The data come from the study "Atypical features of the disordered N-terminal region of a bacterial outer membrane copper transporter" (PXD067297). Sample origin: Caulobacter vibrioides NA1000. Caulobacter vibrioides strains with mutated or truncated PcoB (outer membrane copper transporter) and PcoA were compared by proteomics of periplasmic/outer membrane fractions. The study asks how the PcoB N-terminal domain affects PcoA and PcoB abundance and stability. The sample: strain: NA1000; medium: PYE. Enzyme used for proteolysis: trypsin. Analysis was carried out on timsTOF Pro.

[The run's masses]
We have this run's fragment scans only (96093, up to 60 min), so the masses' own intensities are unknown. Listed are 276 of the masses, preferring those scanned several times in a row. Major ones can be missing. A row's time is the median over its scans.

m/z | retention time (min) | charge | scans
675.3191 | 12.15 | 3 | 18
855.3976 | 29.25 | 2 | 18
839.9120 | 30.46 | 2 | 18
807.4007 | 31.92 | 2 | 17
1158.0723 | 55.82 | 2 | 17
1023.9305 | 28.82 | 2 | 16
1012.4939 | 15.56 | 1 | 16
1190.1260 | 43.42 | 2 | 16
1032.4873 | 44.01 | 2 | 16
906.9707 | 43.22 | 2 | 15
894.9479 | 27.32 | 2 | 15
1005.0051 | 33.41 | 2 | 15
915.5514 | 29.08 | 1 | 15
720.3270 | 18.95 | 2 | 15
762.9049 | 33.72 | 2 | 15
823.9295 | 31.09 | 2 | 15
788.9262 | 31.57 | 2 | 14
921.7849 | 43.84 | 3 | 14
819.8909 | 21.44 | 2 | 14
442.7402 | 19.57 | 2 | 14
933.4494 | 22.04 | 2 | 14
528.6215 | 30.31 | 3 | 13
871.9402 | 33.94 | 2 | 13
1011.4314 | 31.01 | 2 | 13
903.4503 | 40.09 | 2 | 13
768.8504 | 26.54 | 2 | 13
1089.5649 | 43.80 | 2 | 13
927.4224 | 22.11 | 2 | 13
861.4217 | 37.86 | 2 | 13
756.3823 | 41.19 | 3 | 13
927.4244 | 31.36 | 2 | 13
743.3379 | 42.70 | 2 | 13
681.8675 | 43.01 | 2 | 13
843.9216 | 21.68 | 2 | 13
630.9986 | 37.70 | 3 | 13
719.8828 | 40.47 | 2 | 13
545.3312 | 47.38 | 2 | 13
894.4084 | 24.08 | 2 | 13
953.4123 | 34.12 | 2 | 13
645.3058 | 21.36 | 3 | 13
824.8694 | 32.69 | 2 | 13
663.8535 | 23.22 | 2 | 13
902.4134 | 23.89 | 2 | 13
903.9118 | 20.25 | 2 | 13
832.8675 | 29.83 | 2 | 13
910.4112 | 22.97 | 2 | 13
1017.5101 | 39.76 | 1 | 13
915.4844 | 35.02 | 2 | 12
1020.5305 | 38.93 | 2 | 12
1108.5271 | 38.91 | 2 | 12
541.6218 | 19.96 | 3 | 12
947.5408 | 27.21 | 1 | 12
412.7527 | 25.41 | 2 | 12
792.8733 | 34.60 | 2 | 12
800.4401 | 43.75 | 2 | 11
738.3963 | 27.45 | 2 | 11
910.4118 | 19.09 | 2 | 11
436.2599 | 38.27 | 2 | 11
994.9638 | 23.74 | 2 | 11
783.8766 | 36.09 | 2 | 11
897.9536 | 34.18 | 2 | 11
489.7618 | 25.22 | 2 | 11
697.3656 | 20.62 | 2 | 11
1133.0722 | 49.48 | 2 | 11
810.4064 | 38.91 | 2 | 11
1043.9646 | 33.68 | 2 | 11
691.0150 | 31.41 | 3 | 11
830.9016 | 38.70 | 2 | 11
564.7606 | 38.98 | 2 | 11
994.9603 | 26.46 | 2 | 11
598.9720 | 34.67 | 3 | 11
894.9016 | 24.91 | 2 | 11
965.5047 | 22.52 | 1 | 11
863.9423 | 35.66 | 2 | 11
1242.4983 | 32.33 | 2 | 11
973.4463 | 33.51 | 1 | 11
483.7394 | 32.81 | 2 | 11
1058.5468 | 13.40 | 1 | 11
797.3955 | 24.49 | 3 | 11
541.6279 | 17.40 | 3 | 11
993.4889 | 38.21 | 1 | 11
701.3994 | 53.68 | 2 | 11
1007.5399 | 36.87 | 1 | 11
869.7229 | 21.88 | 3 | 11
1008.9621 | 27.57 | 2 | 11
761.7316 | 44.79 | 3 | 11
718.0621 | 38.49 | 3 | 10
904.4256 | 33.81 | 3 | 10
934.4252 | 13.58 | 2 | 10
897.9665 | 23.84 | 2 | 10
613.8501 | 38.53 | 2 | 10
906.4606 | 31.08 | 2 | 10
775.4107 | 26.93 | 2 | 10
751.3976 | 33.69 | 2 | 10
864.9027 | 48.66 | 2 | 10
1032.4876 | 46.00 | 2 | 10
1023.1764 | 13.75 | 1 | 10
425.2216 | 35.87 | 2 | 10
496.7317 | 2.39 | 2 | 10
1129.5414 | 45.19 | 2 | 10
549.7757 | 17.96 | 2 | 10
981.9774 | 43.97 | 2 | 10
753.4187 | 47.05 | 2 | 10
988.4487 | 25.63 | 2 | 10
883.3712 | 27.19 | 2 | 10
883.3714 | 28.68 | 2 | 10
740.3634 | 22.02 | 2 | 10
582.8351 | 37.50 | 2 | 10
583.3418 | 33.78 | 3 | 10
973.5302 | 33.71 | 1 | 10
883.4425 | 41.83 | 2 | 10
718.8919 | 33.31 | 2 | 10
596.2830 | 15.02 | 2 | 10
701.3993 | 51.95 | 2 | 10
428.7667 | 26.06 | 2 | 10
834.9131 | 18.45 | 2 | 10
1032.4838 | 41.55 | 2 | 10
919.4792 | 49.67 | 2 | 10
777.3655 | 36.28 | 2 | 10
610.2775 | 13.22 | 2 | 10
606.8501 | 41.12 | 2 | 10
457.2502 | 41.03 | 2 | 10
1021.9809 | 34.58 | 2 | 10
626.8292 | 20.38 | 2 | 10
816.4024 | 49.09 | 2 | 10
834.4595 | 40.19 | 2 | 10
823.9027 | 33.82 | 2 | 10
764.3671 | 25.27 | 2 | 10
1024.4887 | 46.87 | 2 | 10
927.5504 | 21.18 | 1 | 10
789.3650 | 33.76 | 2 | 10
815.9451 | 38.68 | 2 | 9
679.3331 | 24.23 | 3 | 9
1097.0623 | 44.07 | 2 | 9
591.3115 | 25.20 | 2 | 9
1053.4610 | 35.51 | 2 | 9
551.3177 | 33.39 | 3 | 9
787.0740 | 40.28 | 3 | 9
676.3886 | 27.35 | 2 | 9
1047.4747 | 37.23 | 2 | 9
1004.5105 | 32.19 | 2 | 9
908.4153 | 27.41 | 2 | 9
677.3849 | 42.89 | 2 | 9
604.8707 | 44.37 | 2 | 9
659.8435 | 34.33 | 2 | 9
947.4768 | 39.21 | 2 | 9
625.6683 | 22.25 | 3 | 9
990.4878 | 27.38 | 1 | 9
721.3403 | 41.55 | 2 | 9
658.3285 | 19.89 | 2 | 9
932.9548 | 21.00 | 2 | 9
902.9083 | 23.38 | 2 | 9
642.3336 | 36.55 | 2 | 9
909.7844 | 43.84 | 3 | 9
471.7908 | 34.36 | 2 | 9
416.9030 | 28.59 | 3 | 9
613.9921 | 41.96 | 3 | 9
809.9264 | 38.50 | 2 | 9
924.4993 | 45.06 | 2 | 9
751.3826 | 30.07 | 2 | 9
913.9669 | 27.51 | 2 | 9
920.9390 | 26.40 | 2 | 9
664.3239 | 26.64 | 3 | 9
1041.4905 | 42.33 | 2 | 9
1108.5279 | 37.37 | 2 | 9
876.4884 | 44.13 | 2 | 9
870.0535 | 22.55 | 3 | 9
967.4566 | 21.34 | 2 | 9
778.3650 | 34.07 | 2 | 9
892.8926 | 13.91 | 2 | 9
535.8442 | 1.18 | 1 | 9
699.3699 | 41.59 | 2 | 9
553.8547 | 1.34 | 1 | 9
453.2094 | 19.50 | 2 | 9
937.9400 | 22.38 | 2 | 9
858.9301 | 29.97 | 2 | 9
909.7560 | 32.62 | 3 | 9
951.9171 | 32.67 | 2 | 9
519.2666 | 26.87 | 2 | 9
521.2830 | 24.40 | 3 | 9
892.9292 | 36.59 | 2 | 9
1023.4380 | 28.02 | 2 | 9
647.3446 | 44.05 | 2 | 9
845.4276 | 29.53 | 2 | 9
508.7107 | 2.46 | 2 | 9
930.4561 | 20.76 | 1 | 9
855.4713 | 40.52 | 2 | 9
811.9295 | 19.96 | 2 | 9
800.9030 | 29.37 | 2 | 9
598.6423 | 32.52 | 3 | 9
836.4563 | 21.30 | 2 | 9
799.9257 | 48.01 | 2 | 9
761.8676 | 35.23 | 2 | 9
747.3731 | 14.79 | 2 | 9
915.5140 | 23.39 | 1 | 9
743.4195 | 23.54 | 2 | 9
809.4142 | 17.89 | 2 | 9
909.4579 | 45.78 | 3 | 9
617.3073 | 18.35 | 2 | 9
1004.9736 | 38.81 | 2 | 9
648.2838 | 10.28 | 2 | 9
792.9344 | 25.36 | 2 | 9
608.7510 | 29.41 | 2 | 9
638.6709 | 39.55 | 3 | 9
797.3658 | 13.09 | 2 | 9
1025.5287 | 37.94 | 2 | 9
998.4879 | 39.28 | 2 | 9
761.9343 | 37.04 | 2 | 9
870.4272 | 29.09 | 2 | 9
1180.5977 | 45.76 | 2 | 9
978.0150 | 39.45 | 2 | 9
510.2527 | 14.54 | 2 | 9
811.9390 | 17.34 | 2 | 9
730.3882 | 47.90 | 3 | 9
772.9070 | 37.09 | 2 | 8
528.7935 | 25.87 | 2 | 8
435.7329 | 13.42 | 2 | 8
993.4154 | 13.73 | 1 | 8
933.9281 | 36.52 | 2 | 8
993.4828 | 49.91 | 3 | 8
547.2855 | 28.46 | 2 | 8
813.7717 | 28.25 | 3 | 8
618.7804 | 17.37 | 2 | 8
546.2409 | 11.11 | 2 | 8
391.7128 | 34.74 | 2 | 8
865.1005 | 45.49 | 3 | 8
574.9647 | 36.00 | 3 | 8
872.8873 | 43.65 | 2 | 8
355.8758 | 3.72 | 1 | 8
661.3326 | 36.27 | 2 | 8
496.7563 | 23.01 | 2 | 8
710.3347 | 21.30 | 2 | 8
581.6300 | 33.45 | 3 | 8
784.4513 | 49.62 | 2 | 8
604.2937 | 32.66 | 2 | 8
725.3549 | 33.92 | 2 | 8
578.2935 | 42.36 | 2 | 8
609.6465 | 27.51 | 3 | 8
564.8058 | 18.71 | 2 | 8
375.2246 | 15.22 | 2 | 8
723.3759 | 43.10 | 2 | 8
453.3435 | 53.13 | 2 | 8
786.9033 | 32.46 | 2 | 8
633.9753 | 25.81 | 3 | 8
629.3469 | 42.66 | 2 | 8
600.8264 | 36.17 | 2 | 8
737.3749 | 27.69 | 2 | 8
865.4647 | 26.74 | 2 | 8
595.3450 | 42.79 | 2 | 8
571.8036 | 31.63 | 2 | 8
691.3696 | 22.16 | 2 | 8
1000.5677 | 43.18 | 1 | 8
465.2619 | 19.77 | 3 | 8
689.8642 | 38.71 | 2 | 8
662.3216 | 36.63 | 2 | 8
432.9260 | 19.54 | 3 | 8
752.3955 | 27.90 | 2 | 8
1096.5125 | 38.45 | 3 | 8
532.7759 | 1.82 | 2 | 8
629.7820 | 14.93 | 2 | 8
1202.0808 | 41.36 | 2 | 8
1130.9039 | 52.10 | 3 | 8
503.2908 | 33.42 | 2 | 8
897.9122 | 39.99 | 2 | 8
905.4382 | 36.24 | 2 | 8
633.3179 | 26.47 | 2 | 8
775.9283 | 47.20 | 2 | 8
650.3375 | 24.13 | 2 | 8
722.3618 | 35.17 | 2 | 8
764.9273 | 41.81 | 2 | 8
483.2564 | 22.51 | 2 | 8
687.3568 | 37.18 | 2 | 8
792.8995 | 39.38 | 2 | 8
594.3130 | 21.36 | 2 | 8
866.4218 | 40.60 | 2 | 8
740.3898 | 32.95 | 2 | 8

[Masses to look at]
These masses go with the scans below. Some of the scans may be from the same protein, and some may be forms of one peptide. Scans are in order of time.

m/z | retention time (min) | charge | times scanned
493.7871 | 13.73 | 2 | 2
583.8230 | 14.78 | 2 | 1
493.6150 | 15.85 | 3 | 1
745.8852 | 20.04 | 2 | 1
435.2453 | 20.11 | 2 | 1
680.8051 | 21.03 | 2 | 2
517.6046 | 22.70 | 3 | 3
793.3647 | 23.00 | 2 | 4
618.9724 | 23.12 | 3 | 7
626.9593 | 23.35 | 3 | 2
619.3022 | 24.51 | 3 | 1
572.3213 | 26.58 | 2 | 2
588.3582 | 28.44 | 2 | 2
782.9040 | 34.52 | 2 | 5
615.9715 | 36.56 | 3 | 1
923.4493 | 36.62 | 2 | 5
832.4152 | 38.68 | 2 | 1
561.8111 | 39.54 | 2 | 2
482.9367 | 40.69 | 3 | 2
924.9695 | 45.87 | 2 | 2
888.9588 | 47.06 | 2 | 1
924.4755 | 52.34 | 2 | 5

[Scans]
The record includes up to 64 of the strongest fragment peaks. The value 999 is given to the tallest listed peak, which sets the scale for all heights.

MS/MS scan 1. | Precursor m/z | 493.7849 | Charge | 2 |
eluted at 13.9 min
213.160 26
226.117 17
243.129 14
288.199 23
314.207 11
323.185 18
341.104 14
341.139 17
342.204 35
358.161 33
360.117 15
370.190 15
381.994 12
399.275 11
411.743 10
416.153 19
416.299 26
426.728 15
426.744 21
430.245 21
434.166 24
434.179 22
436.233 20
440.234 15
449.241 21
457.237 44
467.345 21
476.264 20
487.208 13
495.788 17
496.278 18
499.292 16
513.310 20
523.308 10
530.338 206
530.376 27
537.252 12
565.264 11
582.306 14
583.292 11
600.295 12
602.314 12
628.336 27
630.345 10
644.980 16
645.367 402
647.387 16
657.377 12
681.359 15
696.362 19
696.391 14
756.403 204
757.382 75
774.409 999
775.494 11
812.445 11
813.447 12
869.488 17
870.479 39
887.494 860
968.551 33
Fragment ions: 288.199 = y2 +LR; 416.299 = y3 +K; 530.338 = y4 +N; 645.367 = y5 +D; 323.185 = y5²⁺; 774.409 = y6 +E; 887.494 = y7 +L; 213.160 = b2 +VL; 342.204 = b3 +E; 457.237 = b4 +D; 812.445 = b7 +NKL; 399.275 = y3-NH3; 513.310 = y4-NH3; 628.336 = y5-NH3; 756.403 = y6-H2O; 757.382 = y6-NH3; 869.488 = y7-H2O; 870.479 = y7-NH3; 681.359 = b6-H2O; 314.207 = a3; 358.161 = internal LED
Top hit: VLEDNKLR
How sure: confident, 99%
Protein: Trigger factor (tig, B8GX17)

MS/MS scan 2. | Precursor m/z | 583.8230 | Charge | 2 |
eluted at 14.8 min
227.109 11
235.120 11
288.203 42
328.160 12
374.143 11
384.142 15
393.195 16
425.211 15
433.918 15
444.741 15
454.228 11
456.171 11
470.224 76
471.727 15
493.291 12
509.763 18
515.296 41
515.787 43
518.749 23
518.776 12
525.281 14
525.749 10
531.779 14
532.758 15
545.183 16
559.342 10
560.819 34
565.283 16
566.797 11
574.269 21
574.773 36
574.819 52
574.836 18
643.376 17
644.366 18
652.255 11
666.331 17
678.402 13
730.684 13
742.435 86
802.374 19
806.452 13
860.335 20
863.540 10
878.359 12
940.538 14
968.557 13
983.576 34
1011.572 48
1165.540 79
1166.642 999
Fragment ions: 328.160 = y3 +TAH; 425.211 = y4 +P; 806.452 = y8; 643.376 = b6; 742.435 = b7 +V; 940.538 = b9 +PT; 1011.572 = b10 +A; 983.576 = a10; 574.819 = prec-H2O²⁺; 1166.642 = prec
Top hit: GFRPGKVPTAH
How sure: fairly confident, 85%
Other candidates: none of these [doubtful, 15%]
Protein: Trigger factor (tig, B8GX17)

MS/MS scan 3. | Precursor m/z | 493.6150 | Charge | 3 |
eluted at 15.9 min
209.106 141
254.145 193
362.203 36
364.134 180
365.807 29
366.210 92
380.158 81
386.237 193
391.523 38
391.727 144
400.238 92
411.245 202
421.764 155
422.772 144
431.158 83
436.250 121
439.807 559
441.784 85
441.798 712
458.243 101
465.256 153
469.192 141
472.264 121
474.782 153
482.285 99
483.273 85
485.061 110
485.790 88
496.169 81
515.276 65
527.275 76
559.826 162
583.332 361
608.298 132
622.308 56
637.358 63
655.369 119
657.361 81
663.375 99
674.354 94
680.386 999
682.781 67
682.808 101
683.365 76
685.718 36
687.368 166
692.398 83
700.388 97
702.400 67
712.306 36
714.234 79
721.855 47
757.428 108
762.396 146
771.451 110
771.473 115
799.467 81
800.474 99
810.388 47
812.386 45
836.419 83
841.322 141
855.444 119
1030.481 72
Fragment ions: 411.245 = y3 +HVR; 482.285 = y4 +A; 583.332 = y5 +T; 680.386 = y6 +P; 559.826 = y10²⁺; 458.243 = b4; 515.276 = b5 +G; 700.388 = b6 +K[+57.0215]; 799.467 = b7 +V; 400.238 = b7²⁺; 465.256 = y4-NH3; 702.400 = y12-H2O²⁺; 683.365 = b6-NH3; 391.727 = b7-NH3²⁺
Top hit: GFRPGK[+57.0215]VPTAHVR
How sure: fairly confident, 90%
Protein: Trigger factor (tig, B8GX17)

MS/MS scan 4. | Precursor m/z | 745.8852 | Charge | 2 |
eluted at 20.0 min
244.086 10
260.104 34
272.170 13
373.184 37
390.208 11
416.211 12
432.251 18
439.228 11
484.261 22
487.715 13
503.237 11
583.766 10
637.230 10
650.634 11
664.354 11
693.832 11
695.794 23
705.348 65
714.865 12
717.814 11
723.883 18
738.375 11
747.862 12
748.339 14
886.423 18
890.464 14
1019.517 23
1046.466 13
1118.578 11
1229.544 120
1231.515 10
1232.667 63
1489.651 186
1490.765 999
Fragment ions: 432.251 = y4; 705.348 = y7 +SGE; 890.464 = y8 +K[+57.0215]; 1019.517 = y9 +E; 1118.578 = y10 +V; 260.104 = b2 +MQ; 373.184 = b3 +I
Top hit: MQIVEK[+57.0215]SGEGLSR
How sure: tentative, 40%
Other candidates: none of these [tentative, 60%]
Protein: Trigger factor (tig, B8GX17), if the peptide is right

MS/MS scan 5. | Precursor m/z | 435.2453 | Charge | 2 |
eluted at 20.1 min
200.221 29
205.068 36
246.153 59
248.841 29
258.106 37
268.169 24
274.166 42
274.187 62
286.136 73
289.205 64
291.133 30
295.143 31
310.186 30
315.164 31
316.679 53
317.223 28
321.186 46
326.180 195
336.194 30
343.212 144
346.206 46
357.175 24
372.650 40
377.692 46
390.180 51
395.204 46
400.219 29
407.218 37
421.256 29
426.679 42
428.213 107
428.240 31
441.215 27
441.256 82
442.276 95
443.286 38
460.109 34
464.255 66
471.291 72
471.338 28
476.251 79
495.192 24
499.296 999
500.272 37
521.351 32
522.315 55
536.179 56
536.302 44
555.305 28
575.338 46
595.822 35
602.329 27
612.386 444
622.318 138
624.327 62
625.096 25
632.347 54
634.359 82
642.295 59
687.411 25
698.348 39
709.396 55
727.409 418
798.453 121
Fragment ions: 246.153 = y2 +AR; 343.212 = y3 +P; 442.276 = y4 +V; 499.296 = y5 +G; 612.386 = y6 +L; 727.409 = y7 +D; 798.453 = y8 +A; 258.106 = b3 +AAD; 428.213 = b5 +LG; 624.327 = b7 +VP; 326.180 = y3-NH3; 709.396 = y7-H2O; 400.219 = a5; 357.175 = internal ADLG
Top hit: AADLGVPAR
How sure: confident, 99%
Protein: Triphenylmethane reductase (TMR)-like protein (CCNA_03480, A0A0H3CDD8)

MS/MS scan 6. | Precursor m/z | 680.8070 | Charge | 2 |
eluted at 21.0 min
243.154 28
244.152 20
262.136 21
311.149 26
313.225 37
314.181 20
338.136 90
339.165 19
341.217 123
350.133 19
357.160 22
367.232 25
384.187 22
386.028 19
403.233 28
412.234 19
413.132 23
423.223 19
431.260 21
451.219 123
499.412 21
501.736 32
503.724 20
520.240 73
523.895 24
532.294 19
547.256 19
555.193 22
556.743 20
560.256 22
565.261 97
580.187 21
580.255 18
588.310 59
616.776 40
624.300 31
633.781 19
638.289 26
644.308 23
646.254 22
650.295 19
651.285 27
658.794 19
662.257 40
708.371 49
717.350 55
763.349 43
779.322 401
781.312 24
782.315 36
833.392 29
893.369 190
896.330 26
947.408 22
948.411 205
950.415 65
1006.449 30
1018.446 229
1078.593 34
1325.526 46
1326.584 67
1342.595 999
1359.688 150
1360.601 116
Fragment ions: 262.136 = y2 +DK; 779.322 = y7; 893.369 = y8 +N; 1006.449 = y9 +L; 503.724 = y9²⁺; 616.776 = y11²⁺ +PE; 338.136 = b3-NH3; 451.219 = b4-NH3; 565.261 = b5-NH3; 950.415 = b9-H2O; 1360.601 = prec
Top hit: QPELNPSSDMDK
How sure: fairly confident, 90%
Protein: Trigger factor (tig, B8GX17)

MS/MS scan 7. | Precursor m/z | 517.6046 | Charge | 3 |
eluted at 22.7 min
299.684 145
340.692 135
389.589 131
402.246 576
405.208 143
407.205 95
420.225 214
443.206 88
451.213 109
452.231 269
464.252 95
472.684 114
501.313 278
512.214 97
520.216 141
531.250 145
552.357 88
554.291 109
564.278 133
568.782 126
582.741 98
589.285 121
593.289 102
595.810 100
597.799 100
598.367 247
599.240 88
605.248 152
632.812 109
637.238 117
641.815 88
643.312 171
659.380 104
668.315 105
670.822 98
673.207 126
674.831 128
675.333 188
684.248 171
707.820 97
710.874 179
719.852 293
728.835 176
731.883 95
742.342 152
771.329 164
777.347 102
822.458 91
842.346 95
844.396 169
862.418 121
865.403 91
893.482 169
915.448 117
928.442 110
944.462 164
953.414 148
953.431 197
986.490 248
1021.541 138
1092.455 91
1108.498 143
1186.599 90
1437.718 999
Fragment ions: 402.246 = y4; 501.313 = y5 +V; 598.367 = y6 +P; 299.684 = y6²⁺; 915.448 = y9 +SDD; 986.490 = y10 +A; 597.799 = y12²⁺ +AH; 1437.718 = y15 +GVS; 953.431 = b10; 589.285 = y12-NH3²⁺
Top hit: IGVSAHASDDPVGVAR
How sure: fairly confident, 90%
Protein: Bifunctional regulator KidO (kidO, A0A0H3CDS3)

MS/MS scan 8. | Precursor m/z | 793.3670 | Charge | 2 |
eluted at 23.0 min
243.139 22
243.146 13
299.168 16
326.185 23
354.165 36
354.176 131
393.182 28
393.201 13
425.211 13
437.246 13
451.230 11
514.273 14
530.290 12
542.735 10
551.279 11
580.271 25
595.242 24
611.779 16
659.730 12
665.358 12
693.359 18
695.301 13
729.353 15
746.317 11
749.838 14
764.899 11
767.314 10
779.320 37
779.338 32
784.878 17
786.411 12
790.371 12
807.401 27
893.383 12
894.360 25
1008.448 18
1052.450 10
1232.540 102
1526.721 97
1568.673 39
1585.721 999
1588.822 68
Fragment ions: 393.182 = y3 +MDK; 595.242 = y5 +SD; 779.320 = y7 +PS; 893.383 = y8 +N; 1232.540 = y11 +PEL; 354.176 = b4; 451.230 = b5 +P; 580.271 = b6 +E; 693.359 = b7 +L; 807.401 = b8 +N; 790.371 = b8-NH3; 326.185 = a4; 665.358 = a7; 1585.721 = prec; 551.279 = internal PELNP
Top hit: PAGQPELNPSSDMDK
How sure: confident, 99%
Protein: Trigger factor (tig, B8GX17)

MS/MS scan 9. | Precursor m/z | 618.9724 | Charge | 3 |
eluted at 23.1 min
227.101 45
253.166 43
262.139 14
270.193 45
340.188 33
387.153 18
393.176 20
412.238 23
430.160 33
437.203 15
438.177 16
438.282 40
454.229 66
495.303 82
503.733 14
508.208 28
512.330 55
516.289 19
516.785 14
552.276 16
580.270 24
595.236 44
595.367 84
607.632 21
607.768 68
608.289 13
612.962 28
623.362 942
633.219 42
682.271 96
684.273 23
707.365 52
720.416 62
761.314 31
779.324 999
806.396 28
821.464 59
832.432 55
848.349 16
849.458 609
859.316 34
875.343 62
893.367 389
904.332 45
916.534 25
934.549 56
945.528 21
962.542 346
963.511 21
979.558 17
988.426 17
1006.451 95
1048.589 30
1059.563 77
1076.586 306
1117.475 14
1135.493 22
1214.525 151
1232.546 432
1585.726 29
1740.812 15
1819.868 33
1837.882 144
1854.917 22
Against scan 8, the neutral mass is about 269.18 Da heavier. Shared peaks include that scan's y3, y5, y7, y8 and y11. Moved by the same mass: that scan's b4 to 623.362 (b6 here), b5 to 720.416 (b7 here), b6 to 849.458 (b8 here), b7 to 962.542 (b9 here), b8 to 1076.586 (b10 here).
Fragment ions: 262.139 = y2 +DK; 393.176 = y3 +M; 508.208 = y4 +D; 595.236 = y5 +S; 682.271 = y6 +S; 779.324 = y7 +P; 893.367 = y8 +N; 1006.451 = y9 +L; 503.733 = y9²⁺; 1135.493 = y10 +E; 1232.546 = y11 +P; 1585.726 = y15; 270.193 = b2 +LR; 438.282 = b4 +PA; 495.303 = b5 +G; 623.362 = b6 +Q; 720.416 = b7 +P; 849.458 = b8 +E; 962.542 = b9 +L; 1076.586 = b10 +N; 761.314 = y7-H2O; 1117.475 = y10-H2O; 1214.525 = y11-H2O; 607.768 = y11-H2O²⁺; 253.166 = b2-NH3; 832.432 = b8-NH3; 1059.563 = b10-NH3; 595.367 = a6; 821.464 = a8; 934.549 = a9; 1048.589 = a10; 227.101 = internal PE; 340.188 = internal PEL; 387.153 = internal PSSD; 454.229 = internal PELN; 580.270 = internal PAGQPE; 633.219 = internal PSSDMD
Top hit: LRPAGQPELNPSSDMDK
How sure: confident, 99%
Protein: Trigger factor (tig, B8GX17)

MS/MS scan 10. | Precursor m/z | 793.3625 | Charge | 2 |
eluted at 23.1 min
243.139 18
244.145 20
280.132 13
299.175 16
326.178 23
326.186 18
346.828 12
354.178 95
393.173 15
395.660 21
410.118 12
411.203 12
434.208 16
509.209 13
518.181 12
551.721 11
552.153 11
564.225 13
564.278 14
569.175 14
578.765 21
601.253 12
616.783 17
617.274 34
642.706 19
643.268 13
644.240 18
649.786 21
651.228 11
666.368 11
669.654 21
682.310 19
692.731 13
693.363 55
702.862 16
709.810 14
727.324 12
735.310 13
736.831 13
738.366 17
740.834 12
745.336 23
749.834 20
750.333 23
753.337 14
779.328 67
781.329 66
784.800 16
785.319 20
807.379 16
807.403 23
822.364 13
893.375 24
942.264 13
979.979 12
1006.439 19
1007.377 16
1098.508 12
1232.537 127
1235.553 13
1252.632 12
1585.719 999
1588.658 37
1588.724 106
The same precursor as scan 8 and at about the same time. Recurring here: scan 8's b4, b7, b8, y3, y7, y8 and y11.
Fragment ions: 393.173 = y3 +MDK; 779.328 = y7; 893.375 = y8 +N; 1006.439 = y9 +L; 1232.537 = y11 +PE; 616.783 = y11²⁺; 354.178 = b4; 693.363 = b7 +PEL; 807.403 = b8 +N; 434.208 = b5-NH3; 326.186 = a4; 1585.719 = prec
Top hit: PAGQPELNPSSDMDK
How sure: leaning, 75%
Other candidates: none of these [doubtful, 25%]
Protein: Trigger factor (tig, B8GX17), if the peptide is right

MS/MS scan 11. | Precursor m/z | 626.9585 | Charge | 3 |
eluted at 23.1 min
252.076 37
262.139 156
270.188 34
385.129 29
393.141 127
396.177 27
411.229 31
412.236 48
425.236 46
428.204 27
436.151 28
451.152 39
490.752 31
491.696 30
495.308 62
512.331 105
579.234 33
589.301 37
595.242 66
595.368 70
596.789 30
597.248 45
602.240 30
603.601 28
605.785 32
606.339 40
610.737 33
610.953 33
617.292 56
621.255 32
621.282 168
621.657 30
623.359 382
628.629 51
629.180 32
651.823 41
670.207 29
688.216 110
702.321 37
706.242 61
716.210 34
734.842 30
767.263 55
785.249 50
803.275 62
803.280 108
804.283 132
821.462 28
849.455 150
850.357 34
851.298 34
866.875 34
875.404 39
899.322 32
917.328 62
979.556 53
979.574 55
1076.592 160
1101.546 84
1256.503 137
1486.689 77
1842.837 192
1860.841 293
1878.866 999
Compared with scan 9, this peptide measures about 23.96 Da heavier. Shared peaks include that scan's b2, b5, b6, b8, b10 and y2. Shifted by that mass: scan 9's y6 to 706.242, y7 to 803.280, y8 to 917.328, y11 to 1256.503.
Fragment ions: 262.139 = y2 +DK; 706.242 = y6; 803.280 = y7 +P; 917.328 = y8 +N; 1256.503 = y11 +PEL; 270.188 = b2 +LR; 495.308 = b5 +PAG; 623.359 = b6 +Q; 849.455 = b8 +PE; 425.236 = b8²⁺; 1076.592 = b10 +LN; 1486.689 = b14; 866.875 = b16²⁺ +MD; 688.216 = y6-H2O; 393.141 = y7-H2O²⁺; 899.322 = y8-H2O; 606.339 = b6-NH3; 734.842 = b14-H2O²⁺; 595.368 = a6; 821.462 = a8; 621.282 = prec-NH3³⁺; 1878.866 = prec
Top hit: LRPAGQPELNPSSDMDK, carrying an aluminium ion in place of three protons (+23.958 Da) at an undetermined site
How sure: fairly confident, 90%
Protein: Trigger factor (tig, B8GX17)

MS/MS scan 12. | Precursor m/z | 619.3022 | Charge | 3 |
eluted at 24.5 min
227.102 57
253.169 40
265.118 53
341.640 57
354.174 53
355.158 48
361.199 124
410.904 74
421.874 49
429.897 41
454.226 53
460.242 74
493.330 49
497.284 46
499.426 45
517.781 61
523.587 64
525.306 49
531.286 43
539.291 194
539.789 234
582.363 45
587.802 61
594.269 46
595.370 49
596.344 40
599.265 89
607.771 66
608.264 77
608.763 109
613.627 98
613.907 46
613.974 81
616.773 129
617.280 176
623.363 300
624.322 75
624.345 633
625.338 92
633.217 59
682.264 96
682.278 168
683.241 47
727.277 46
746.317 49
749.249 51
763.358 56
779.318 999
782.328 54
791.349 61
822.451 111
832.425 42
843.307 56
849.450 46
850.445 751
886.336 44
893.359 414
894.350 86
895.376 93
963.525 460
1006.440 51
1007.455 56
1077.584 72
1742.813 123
Against scan 9, this peptide measures about 0.99 Da heavier. Recurring here: scan 9's y6, y7, y8 and y9. Moved by the same mass: scan 9's b6 to 624.345, b8 to 850.445, b9 to 963.525, b10 to 1077.584.
Fragment ions: 682.278 = y6; 341.640 = y6²⁺; 779.318 = y7 +P; 893.359 = y8 +N; 1006.440 = y9 +L; 616.773 = y11²⁺ +PE; 1742.813 = y16; 624.345 = b6; 361.199 = b7²⁺ +P; 850.445 = b8 +E; 963.525 = b9 +L; 1077.584 = b10 +N; 539.291 = b10²⁺; 607.771 = y11-H2O²⁺; 608.264 = y11-NH3²⁺; 253.169 = b2-NH3; 832.425 = b8-H2O; 822.451 = a8; 613.627 = prec-NH3³⁺; 227.102 = internal Q[+0.9840]P; 355.158 = internal PAGQ[+0.9840]; 454.226 = internal PELN; 633.217 = internal PSSDMD; 539.789 = b10²⁺ M+1; 608.763 = y11-NH3²⁺ M+1; 617.280 = y11²⁺ M+1
Top hit: LRPAGQ[+0.9840]PELNPSSDMDK
How sure: fairly confident, 85%
Other candidates: none of these [doubtful, 15%]
Protein: Trigger factor (tig, B8GX17)

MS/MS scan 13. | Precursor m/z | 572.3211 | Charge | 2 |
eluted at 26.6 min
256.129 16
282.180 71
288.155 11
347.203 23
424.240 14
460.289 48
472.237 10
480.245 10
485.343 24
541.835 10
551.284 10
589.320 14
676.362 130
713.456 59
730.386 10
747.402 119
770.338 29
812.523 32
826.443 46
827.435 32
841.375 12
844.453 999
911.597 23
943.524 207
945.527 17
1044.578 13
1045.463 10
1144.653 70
Fragment ions: 347.203 = y3 +ATR; 460.289 = y4 +L; 676.362 = y6 +SE; 747.402 = y7 +A; 844.453 = y8 +P; 943.524 = y9 +V; 1044.578 = y10 +T; 730.386 = y7-NH3; 826.443 = y8-H2O; 827.435 = y8-NH3; 282.180 = b3-H2O; 256.129 = internal PAS
Top hit: VTVPASELATR
How sure: confident, 99%
Protein: Trigger factor (tig, B8GX17)

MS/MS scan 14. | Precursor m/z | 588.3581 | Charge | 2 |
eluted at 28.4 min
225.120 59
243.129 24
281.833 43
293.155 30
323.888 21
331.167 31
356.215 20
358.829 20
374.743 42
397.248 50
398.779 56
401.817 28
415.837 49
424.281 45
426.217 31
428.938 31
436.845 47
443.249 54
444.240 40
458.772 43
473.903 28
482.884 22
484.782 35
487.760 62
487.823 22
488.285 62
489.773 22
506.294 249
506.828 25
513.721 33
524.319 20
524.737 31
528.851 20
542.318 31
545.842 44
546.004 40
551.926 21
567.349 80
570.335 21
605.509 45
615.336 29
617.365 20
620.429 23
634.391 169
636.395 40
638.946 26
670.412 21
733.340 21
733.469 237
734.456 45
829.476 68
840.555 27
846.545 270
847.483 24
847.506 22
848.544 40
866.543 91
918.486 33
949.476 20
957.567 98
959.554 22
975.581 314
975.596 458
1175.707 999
Fragment ions: 506.294 = y4; 634.391 = y5 +K; 733.469 = y6 +V; 846.545 = y7 +L; 975.581 = y8 +E; 443.249 = b4; 542.318 = b5 +V; 670.412 = b6 +K; 866.543 = b8 +PV; 488.285 = y4-H2O; 617.365 = y5-NH3; 957.567 = y8-H2O; 1175.707 = prec; 356.215 = internal IEL
Top hit: SIELVKPVYK
How sure: confident, 99%
Protein: Trigger factor (tig, B8GX17)

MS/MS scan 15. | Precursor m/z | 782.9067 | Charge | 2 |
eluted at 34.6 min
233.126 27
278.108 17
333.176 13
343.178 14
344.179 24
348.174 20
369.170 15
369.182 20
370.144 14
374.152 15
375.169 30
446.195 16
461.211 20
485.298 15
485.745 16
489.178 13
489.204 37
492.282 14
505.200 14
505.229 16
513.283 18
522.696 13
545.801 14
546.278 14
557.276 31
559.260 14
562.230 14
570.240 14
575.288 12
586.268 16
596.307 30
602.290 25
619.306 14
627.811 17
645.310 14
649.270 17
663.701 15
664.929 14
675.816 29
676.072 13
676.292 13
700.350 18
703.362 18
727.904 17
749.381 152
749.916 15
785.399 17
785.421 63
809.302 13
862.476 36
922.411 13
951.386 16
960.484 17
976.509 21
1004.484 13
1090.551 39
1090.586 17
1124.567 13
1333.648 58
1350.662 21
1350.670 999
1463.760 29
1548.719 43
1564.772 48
Fragment ions: 749.381 = y7; 862.476 = y8 +L; 976.509 = y9 +N; 1090.551 = y10 +N; 1350.670 = y12 +PY; 1463.760 = y13 +L; 1333.648 = y12-NH3; 375.169 = internal PYN; 602.290 = internal PYNNL
Top hit: TLPYNNLPEAAYAK
How sure: fairly confident, 90%
Protein: Triphenylmethane reductase (TMR)-like protein (CCNA_03480, A0A0H3CDD8)

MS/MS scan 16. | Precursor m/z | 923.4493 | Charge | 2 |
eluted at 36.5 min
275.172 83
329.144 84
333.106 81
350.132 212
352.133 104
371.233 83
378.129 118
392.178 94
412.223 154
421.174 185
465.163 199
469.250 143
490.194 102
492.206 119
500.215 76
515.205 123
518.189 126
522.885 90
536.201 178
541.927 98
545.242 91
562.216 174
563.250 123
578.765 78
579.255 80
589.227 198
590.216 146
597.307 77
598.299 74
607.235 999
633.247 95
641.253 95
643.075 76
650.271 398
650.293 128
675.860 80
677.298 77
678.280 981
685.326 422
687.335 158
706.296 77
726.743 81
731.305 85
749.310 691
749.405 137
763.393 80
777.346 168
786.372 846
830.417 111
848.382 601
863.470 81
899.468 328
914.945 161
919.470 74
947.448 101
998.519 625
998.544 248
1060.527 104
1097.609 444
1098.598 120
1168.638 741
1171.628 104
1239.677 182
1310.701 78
Fragment ions: 275.172 = y3 +AGK; 412.223 = y4 +H; 469.250 = y5 +G; 598.299 = y6 +E; 685.326 = y7 +S; 786.372 = y8 +T; 899.468 = y9 +L; 998.519 = y10 +V; 1097.609 = y11 +V; 1168.638 = y12 +A; 1239.677 = y13 +A; 1310.701 = y14 +A; 830.417 = y17²⁺ +YAD; 350.132 = b3 +ADY; 421.174 = b4 +A; 536.201 = b5 +D; 607.235 = b6 +A; 678.280 = b7 +A; 749.310 = b8 +A; 848.382 = b9 +V; 947.448 = b10 +V; 1060.527 = b11 +L; 518.189 = b5-H2O; 589.227 = b6-H2O; 731.305 = b8-H2O; 914.945 = prec-NH3²⁺; 329.144 = internal ADAA; 465.163 = internal DYAD
Top hit: ADYADAAAVVLTSEGHAGK
How sure: confident, 99%
Protein: Triphenylmethane reductase (TMR)-like protein (CCNA_03480, A0A0H3CDD8)

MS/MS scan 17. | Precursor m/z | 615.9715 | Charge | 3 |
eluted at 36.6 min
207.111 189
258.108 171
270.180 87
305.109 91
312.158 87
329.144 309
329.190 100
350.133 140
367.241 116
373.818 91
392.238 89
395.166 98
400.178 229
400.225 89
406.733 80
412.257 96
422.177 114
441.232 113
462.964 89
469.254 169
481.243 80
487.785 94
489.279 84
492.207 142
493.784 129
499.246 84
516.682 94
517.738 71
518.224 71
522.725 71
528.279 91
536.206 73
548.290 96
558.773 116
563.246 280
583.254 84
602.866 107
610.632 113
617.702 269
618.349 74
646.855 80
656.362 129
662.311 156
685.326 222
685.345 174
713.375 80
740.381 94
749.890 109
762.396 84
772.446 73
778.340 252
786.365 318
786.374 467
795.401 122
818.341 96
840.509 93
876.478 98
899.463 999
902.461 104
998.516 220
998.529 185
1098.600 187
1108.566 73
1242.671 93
Same neutral mass as scan 16, at another charge and at about the same time. Recurring here: that scan's b3, b5, y5, y7, y8, y9 and y10.
Fragment ions: 469.254 = y5; 685.326 = y7 +SE; 786.374 = y8 +T; 899.463 = y9 +L; 998.529 = y10 +V; 713.375 = y15²⁺; 350.133 = b3 +ADY; 536.206 = b5 +AD; 441.232 = y9-H2O²⁺; 646.855 = y14-H2O²⁺; 740.381 = y16-NH3²⁺; 258.108 = internal ADA; 270.180 = internal AVV; 395.166 = internal EGHA
Top hit: ADYADAAAVVLTSEGHAGK
How sure: fairly confident, 90%
Protein: Triphenylmethane reductase (TMR)-like protein (CCNA_03480, A0A0H3CDD8)

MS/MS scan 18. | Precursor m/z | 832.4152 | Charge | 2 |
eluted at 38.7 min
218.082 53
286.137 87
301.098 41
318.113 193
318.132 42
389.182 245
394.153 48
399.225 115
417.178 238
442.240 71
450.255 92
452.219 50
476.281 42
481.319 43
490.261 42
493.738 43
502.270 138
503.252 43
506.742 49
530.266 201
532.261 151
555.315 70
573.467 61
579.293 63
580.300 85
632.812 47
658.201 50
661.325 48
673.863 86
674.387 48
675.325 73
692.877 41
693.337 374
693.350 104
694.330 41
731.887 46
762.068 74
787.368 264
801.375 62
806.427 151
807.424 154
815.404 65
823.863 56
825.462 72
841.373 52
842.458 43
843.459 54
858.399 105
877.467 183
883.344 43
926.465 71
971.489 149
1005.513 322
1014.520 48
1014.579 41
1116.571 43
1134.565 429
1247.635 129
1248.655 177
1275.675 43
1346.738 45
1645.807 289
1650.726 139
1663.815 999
Fragment ions: 450.255 = y4; 579.293 = y5 +E; 693.337 = y6 +N; 806.427 = y7 +L; 877.467 = y8 +A; 1005.513 = y9 +Q; 1134.565 = y10 +E; 1247.635 = y11 +I; 1346.738 = y12 +V; 673.863 = y12²⁺; 318.113 = b3 +MGE; 417.178 = b4 +V; 530.266 = b5 +I; 787.368 = b7 +EQ; 858.399 = b8 +A; 971.489 = b9 +L; 675.325 = y6-H2O; 1116.571 = y10-H2O; 841.373 = b8-NH3; 502.270 = a5; 1663.815 = prec; 399.225 = internal GEVI; 807.424 = y7 M+1
Top hit: MGEVIEQALNETTTK
How sure: confident, 99%
Protein: Trigger factor (tig, B8GX17)

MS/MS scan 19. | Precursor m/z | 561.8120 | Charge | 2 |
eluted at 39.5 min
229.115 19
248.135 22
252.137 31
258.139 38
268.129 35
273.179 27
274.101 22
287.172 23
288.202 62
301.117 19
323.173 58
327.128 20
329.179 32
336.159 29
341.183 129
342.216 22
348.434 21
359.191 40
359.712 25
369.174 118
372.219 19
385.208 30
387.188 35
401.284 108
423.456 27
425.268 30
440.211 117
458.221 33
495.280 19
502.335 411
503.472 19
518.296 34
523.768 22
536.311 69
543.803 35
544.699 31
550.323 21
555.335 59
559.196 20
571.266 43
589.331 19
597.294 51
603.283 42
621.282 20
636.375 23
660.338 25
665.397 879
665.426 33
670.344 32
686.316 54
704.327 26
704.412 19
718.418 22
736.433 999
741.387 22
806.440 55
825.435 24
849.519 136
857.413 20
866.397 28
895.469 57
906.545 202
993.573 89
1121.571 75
Fragment ions: 288.202 = y2 +LR; 401.284 = y3 +L; 502.335 = y4 +T; 665.397 = y5 +Y; 736.433 = y6 +A; 849.519 = y7 +L; 425.268 = y7²⁺; 906.545 = y8 +G; 993.573 = y9 +S; 274.101 = b3 +ESG; 387.188 = b4 +L; 458.221 = b5 +A; 621.282 = b6 +Y; 718.418 = y6-H2O; 359.712 = y6-H2O²⁺; 369.174 = b4-H2O; 440.211 = b5-H2O; 603.283 = b6-H2O; 704.327 = b7-H2O; 359.191 = a4; 329.179 = internal SGLA
Top hit: ESGLAYTLLR
How sure: confident, 99%
Protein: Triphenylmethane reductase (TMR)-like protein (CCNA_03480, A0A0H3CDD8)

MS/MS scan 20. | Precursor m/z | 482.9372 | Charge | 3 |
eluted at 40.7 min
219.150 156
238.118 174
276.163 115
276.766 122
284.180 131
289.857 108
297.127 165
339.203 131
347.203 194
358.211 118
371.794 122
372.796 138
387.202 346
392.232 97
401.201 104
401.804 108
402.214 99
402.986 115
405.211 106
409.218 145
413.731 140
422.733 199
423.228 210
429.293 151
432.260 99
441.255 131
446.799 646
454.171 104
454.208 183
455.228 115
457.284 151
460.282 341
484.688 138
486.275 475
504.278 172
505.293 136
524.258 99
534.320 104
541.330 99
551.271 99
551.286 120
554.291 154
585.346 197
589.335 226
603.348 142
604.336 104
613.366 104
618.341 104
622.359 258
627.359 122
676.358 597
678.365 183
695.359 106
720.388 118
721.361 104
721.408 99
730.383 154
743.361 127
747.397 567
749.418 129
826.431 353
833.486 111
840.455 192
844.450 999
Relative to scan 13, this peptide measures about 303.16 Da heavier. The peaks in common include that scan's y3, y4, y6, y7 and y8.
Fragment ions: 276.163 = y2 +TR; 347.203 = y3 +A; 460.282 = y4 +L; 589.335 = y5 +E; 676.358 = y6 +S; 747.397 = y7 +A; 844.450 = y8 +P; 422.733 = y8²⁺; 504.278 = b5; 603.348 = b6 +V; 730.383 = y7-NH3; 826.431 = y8-H2O; 413.731 = y8-H2O²⁺; 486.275 = b5-H2O; 585.346 = b6-H2O; 840.455 = b9-H2O; 219.150 = a2; 401.201 = internal ASEL; 405.211 = internal FGVT
Top hit: VFGVTVPASELATR
How sure: confident, 98%
Protein: Trigger factor (tig, B8GX17)

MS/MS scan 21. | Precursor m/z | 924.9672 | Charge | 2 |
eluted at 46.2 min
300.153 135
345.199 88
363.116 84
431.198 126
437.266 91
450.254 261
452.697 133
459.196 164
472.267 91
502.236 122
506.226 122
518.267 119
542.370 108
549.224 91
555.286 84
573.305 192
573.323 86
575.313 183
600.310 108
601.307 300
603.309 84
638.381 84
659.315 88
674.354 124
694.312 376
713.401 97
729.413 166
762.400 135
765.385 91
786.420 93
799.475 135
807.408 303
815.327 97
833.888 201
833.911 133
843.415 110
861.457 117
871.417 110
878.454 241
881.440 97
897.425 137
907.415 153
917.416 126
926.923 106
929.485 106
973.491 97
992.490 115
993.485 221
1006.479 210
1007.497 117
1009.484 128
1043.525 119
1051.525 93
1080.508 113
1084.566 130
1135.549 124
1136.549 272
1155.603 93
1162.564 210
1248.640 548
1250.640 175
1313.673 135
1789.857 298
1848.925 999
Fragment ions: 450.254 = y4; 694.312 = y6 +N[+0.9840]E; 807.408 = y7 +L; 878.454 = y8 +A; 1135.549 = y10 +EQ; 1248.640 = y11 +I; 674.354 = y12²⁺ +V; 502.236 = b5; 601.307 = b6 +V; 843.415 = b8 +IE; 1155.603 = b11 +QAL; 573.305 = a6; 1848.925 = prec; 300.153 = internal ALN[+0.9840]; 431.198 = internal LMGE
Top hit: ALMGEVIEQALN[+0.9840]ETTTK
How sure: fairly confident, 90%
Protein: Trigger factor (tig, B8GX17)

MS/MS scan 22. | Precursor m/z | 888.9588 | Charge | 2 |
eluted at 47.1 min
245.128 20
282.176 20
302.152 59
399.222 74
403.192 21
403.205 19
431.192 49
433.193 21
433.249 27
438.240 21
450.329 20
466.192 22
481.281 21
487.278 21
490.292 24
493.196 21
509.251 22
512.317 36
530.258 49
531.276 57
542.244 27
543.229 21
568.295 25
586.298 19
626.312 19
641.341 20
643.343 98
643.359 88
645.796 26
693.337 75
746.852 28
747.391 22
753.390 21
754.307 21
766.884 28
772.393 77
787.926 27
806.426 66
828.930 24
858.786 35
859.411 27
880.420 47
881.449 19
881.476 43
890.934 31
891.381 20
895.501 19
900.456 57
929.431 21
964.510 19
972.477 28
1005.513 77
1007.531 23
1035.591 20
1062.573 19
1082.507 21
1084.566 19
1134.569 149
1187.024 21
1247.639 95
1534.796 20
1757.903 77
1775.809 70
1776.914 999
Relative to scan 18, the neutral mass is about 113.09 Da heavier. Shared peaks include that scan's y6, y7, y9, y10 and y11. Shifted by that mass: that scan's b3 to 431.192 (b4 here), b4 to 530.258 (b5 here), b5 to 643.343 (b6 here), b7 to 900.456 (b8 here), b9 to 1084.566 (b10 here).
Fragment ions: 693.337 = y6; 806.426 = y7 +L; 1005.513 = y9 +QA; 1134.569 = y10 +E; 1247.639 = y11 +I; 766.884 = y14²⁺ +GEV; 245.128 = b2 +LM; 302.152 = b3 +G; 431.192 = b4 +E; 530.258 = b5 +V; 643.343 = b6 +I; 772.393 = b7 +E; 900.456 = b8 +Q; 1084.566 = b10 +AL; 880.420 = prec-NH3²⁺; 399.222 = internal GEVI; 433.193 = internal ETTT
Top hit: LMGEVIEQALNETTTK
How sure: confident, 99%
Protein: Trigger factor (tig, B8GX17)

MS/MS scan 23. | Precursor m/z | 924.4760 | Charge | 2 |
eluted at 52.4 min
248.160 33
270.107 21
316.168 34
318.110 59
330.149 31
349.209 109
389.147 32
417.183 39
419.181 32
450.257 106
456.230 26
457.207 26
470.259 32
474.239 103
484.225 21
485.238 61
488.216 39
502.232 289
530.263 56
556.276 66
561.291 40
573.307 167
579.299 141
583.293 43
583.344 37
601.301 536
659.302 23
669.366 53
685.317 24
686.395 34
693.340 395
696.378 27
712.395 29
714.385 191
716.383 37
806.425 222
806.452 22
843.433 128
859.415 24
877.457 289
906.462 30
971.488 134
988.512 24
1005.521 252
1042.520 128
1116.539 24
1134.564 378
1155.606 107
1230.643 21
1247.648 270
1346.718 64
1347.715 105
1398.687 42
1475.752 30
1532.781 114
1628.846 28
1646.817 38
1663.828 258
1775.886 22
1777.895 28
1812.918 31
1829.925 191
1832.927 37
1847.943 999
Relative to scan 21, this peptide measures about 0.98 Da lighter. Shared peaks include that scan's b5, b6, b8, b11 and y4. Shifted by that mass: scan 21's y6 to 693.340, y7 to 806.425, y8 to 877.457, y10 to 1134.564, y11 to 1247.648.
Fragment ions: 248.160 = y2 +TK; 349.209 = y3 +T; 450.257 = y4 +T; 579.299 = y5 +E; 693.340 = y6 +N; 806.425 = y7 +L; 877.457 = y8 +A; 1005.521 = y9 +Q; 1134.564 = y10 +E; 1247.648 = y11 +I; 1346.718 = y12 +V; 1475.752 = y13 +E; 1532.781 = y14 +G; 1663.828 = y15 +M; 316.168 = b3 +ALM; 502.232 = b5 +GE; 601.301 = b6 +V; 714.385 = b7 +I; 843.433 = b8 +E; 971.488 = b9 +Q; 1042.520 = b10 +A; 1155.606 = b11 +L; 1398.687 = b13 +NE; 561.291 = y5-H2O; 484.225 = b5-H2O; 583.293 = b6-H2O; 696.378 = b7-H2O; 474.239 = a5; 573.307 = a6; 686.395 = a7; 1847.943 = prec; 318.110 = internal MGE; 417.183 = internal MGEV; 470.259 = internal VIEQ; 1347.715 = y12 M+1
Top hit: ALMGEVIEQALNETTTK
How sure: confident, 99%
Protein: Trigger factor (tig, B8GX17)

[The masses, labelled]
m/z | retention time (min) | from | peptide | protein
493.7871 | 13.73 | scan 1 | VLEDNKLR | tig
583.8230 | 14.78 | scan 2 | GFRPGKVPTAH | tig
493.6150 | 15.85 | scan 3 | GFRPGK[+57.0215]VPTAHVR | tig
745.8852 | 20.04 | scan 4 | MQIVEK[+57.0215]SGEGLSR (only a guess) | tig, if the peptide is right
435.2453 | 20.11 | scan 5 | AADLGVPAR | Triphenylmethane reductase (TMR)-like protein (A0A0H3CDD8)
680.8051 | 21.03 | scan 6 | QPELNPSSDMDK | tig
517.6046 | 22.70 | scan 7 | IGVSAHASDDPVGVAR | kidO
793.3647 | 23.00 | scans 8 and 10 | PAGQPELNPSSDMDK | tig
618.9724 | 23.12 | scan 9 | LRPAGQPELNPSSDMDK | tig
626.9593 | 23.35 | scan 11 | LRPAGQPELNPSSDMDK and an aluminium ion in place of three protons (+23.958 Da), position not fixed by the fragments | tig
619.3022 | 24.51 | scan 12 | LRPAGQ[+0.9840]PELNPSSDMDK | tig
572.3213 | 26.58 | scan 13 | VTVPASELATR | tig
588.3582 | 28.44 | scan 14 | SIELVKPVYK | tig
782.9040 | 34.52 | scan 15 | TLPYNNLPEAAYAK | Triphenylmethane reductase (TMR)-like protein (A0A0H3CDD8)
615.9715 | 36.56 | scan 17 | ADYADAAAVVLTSEGHAGK | Triphenylmethane reductase (TMR)-like protein (A0A0H3CDD8)
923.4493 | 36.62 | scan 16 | ADYADAAAVVLTSEGHAGK | Triphenylmethane reductase (TMR)-like protein (A0A0H3CDD8)
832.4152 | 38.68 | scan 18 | MGEVIEQALNETTTK | tig
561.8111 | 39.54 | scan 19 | ESGLAYTLLR | Triphenylmethane reductase (TMR)-like protein (A0A0H3CDD8)
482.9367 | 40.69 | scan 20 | VFGVTVPASELATR | tig
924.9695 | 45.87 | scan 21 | ALMGEVIEQALN[+0.9840]ETTTK | tig
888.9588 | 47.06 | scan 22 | LMGEVIEQALNETTTK | tig
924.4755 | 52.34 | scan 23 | ALMGEVIEQALNETTTK | tig

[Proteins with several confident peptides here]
- Scans 1, 2, 3, 6, 8, 9, 11, 12, 13, 14, 18, 20, 21, 22 and 23: 12 peptides of Trigger factor (tig, B8GX17). These scans cover residues 14-27, 43-55, 61-100 and 127-136 of its 452 residues. Scans 4 and 10 may belong here too.
- Scans 5, 15, 16, 17 and 19: 4 peptides of Triphenylmethane reductase (TMR)-like protein (CCNA_03480, A0A0H3CDD8). These scans cover residues 40-48, 126-135, 171-189 and 215-228 of its 284 residues.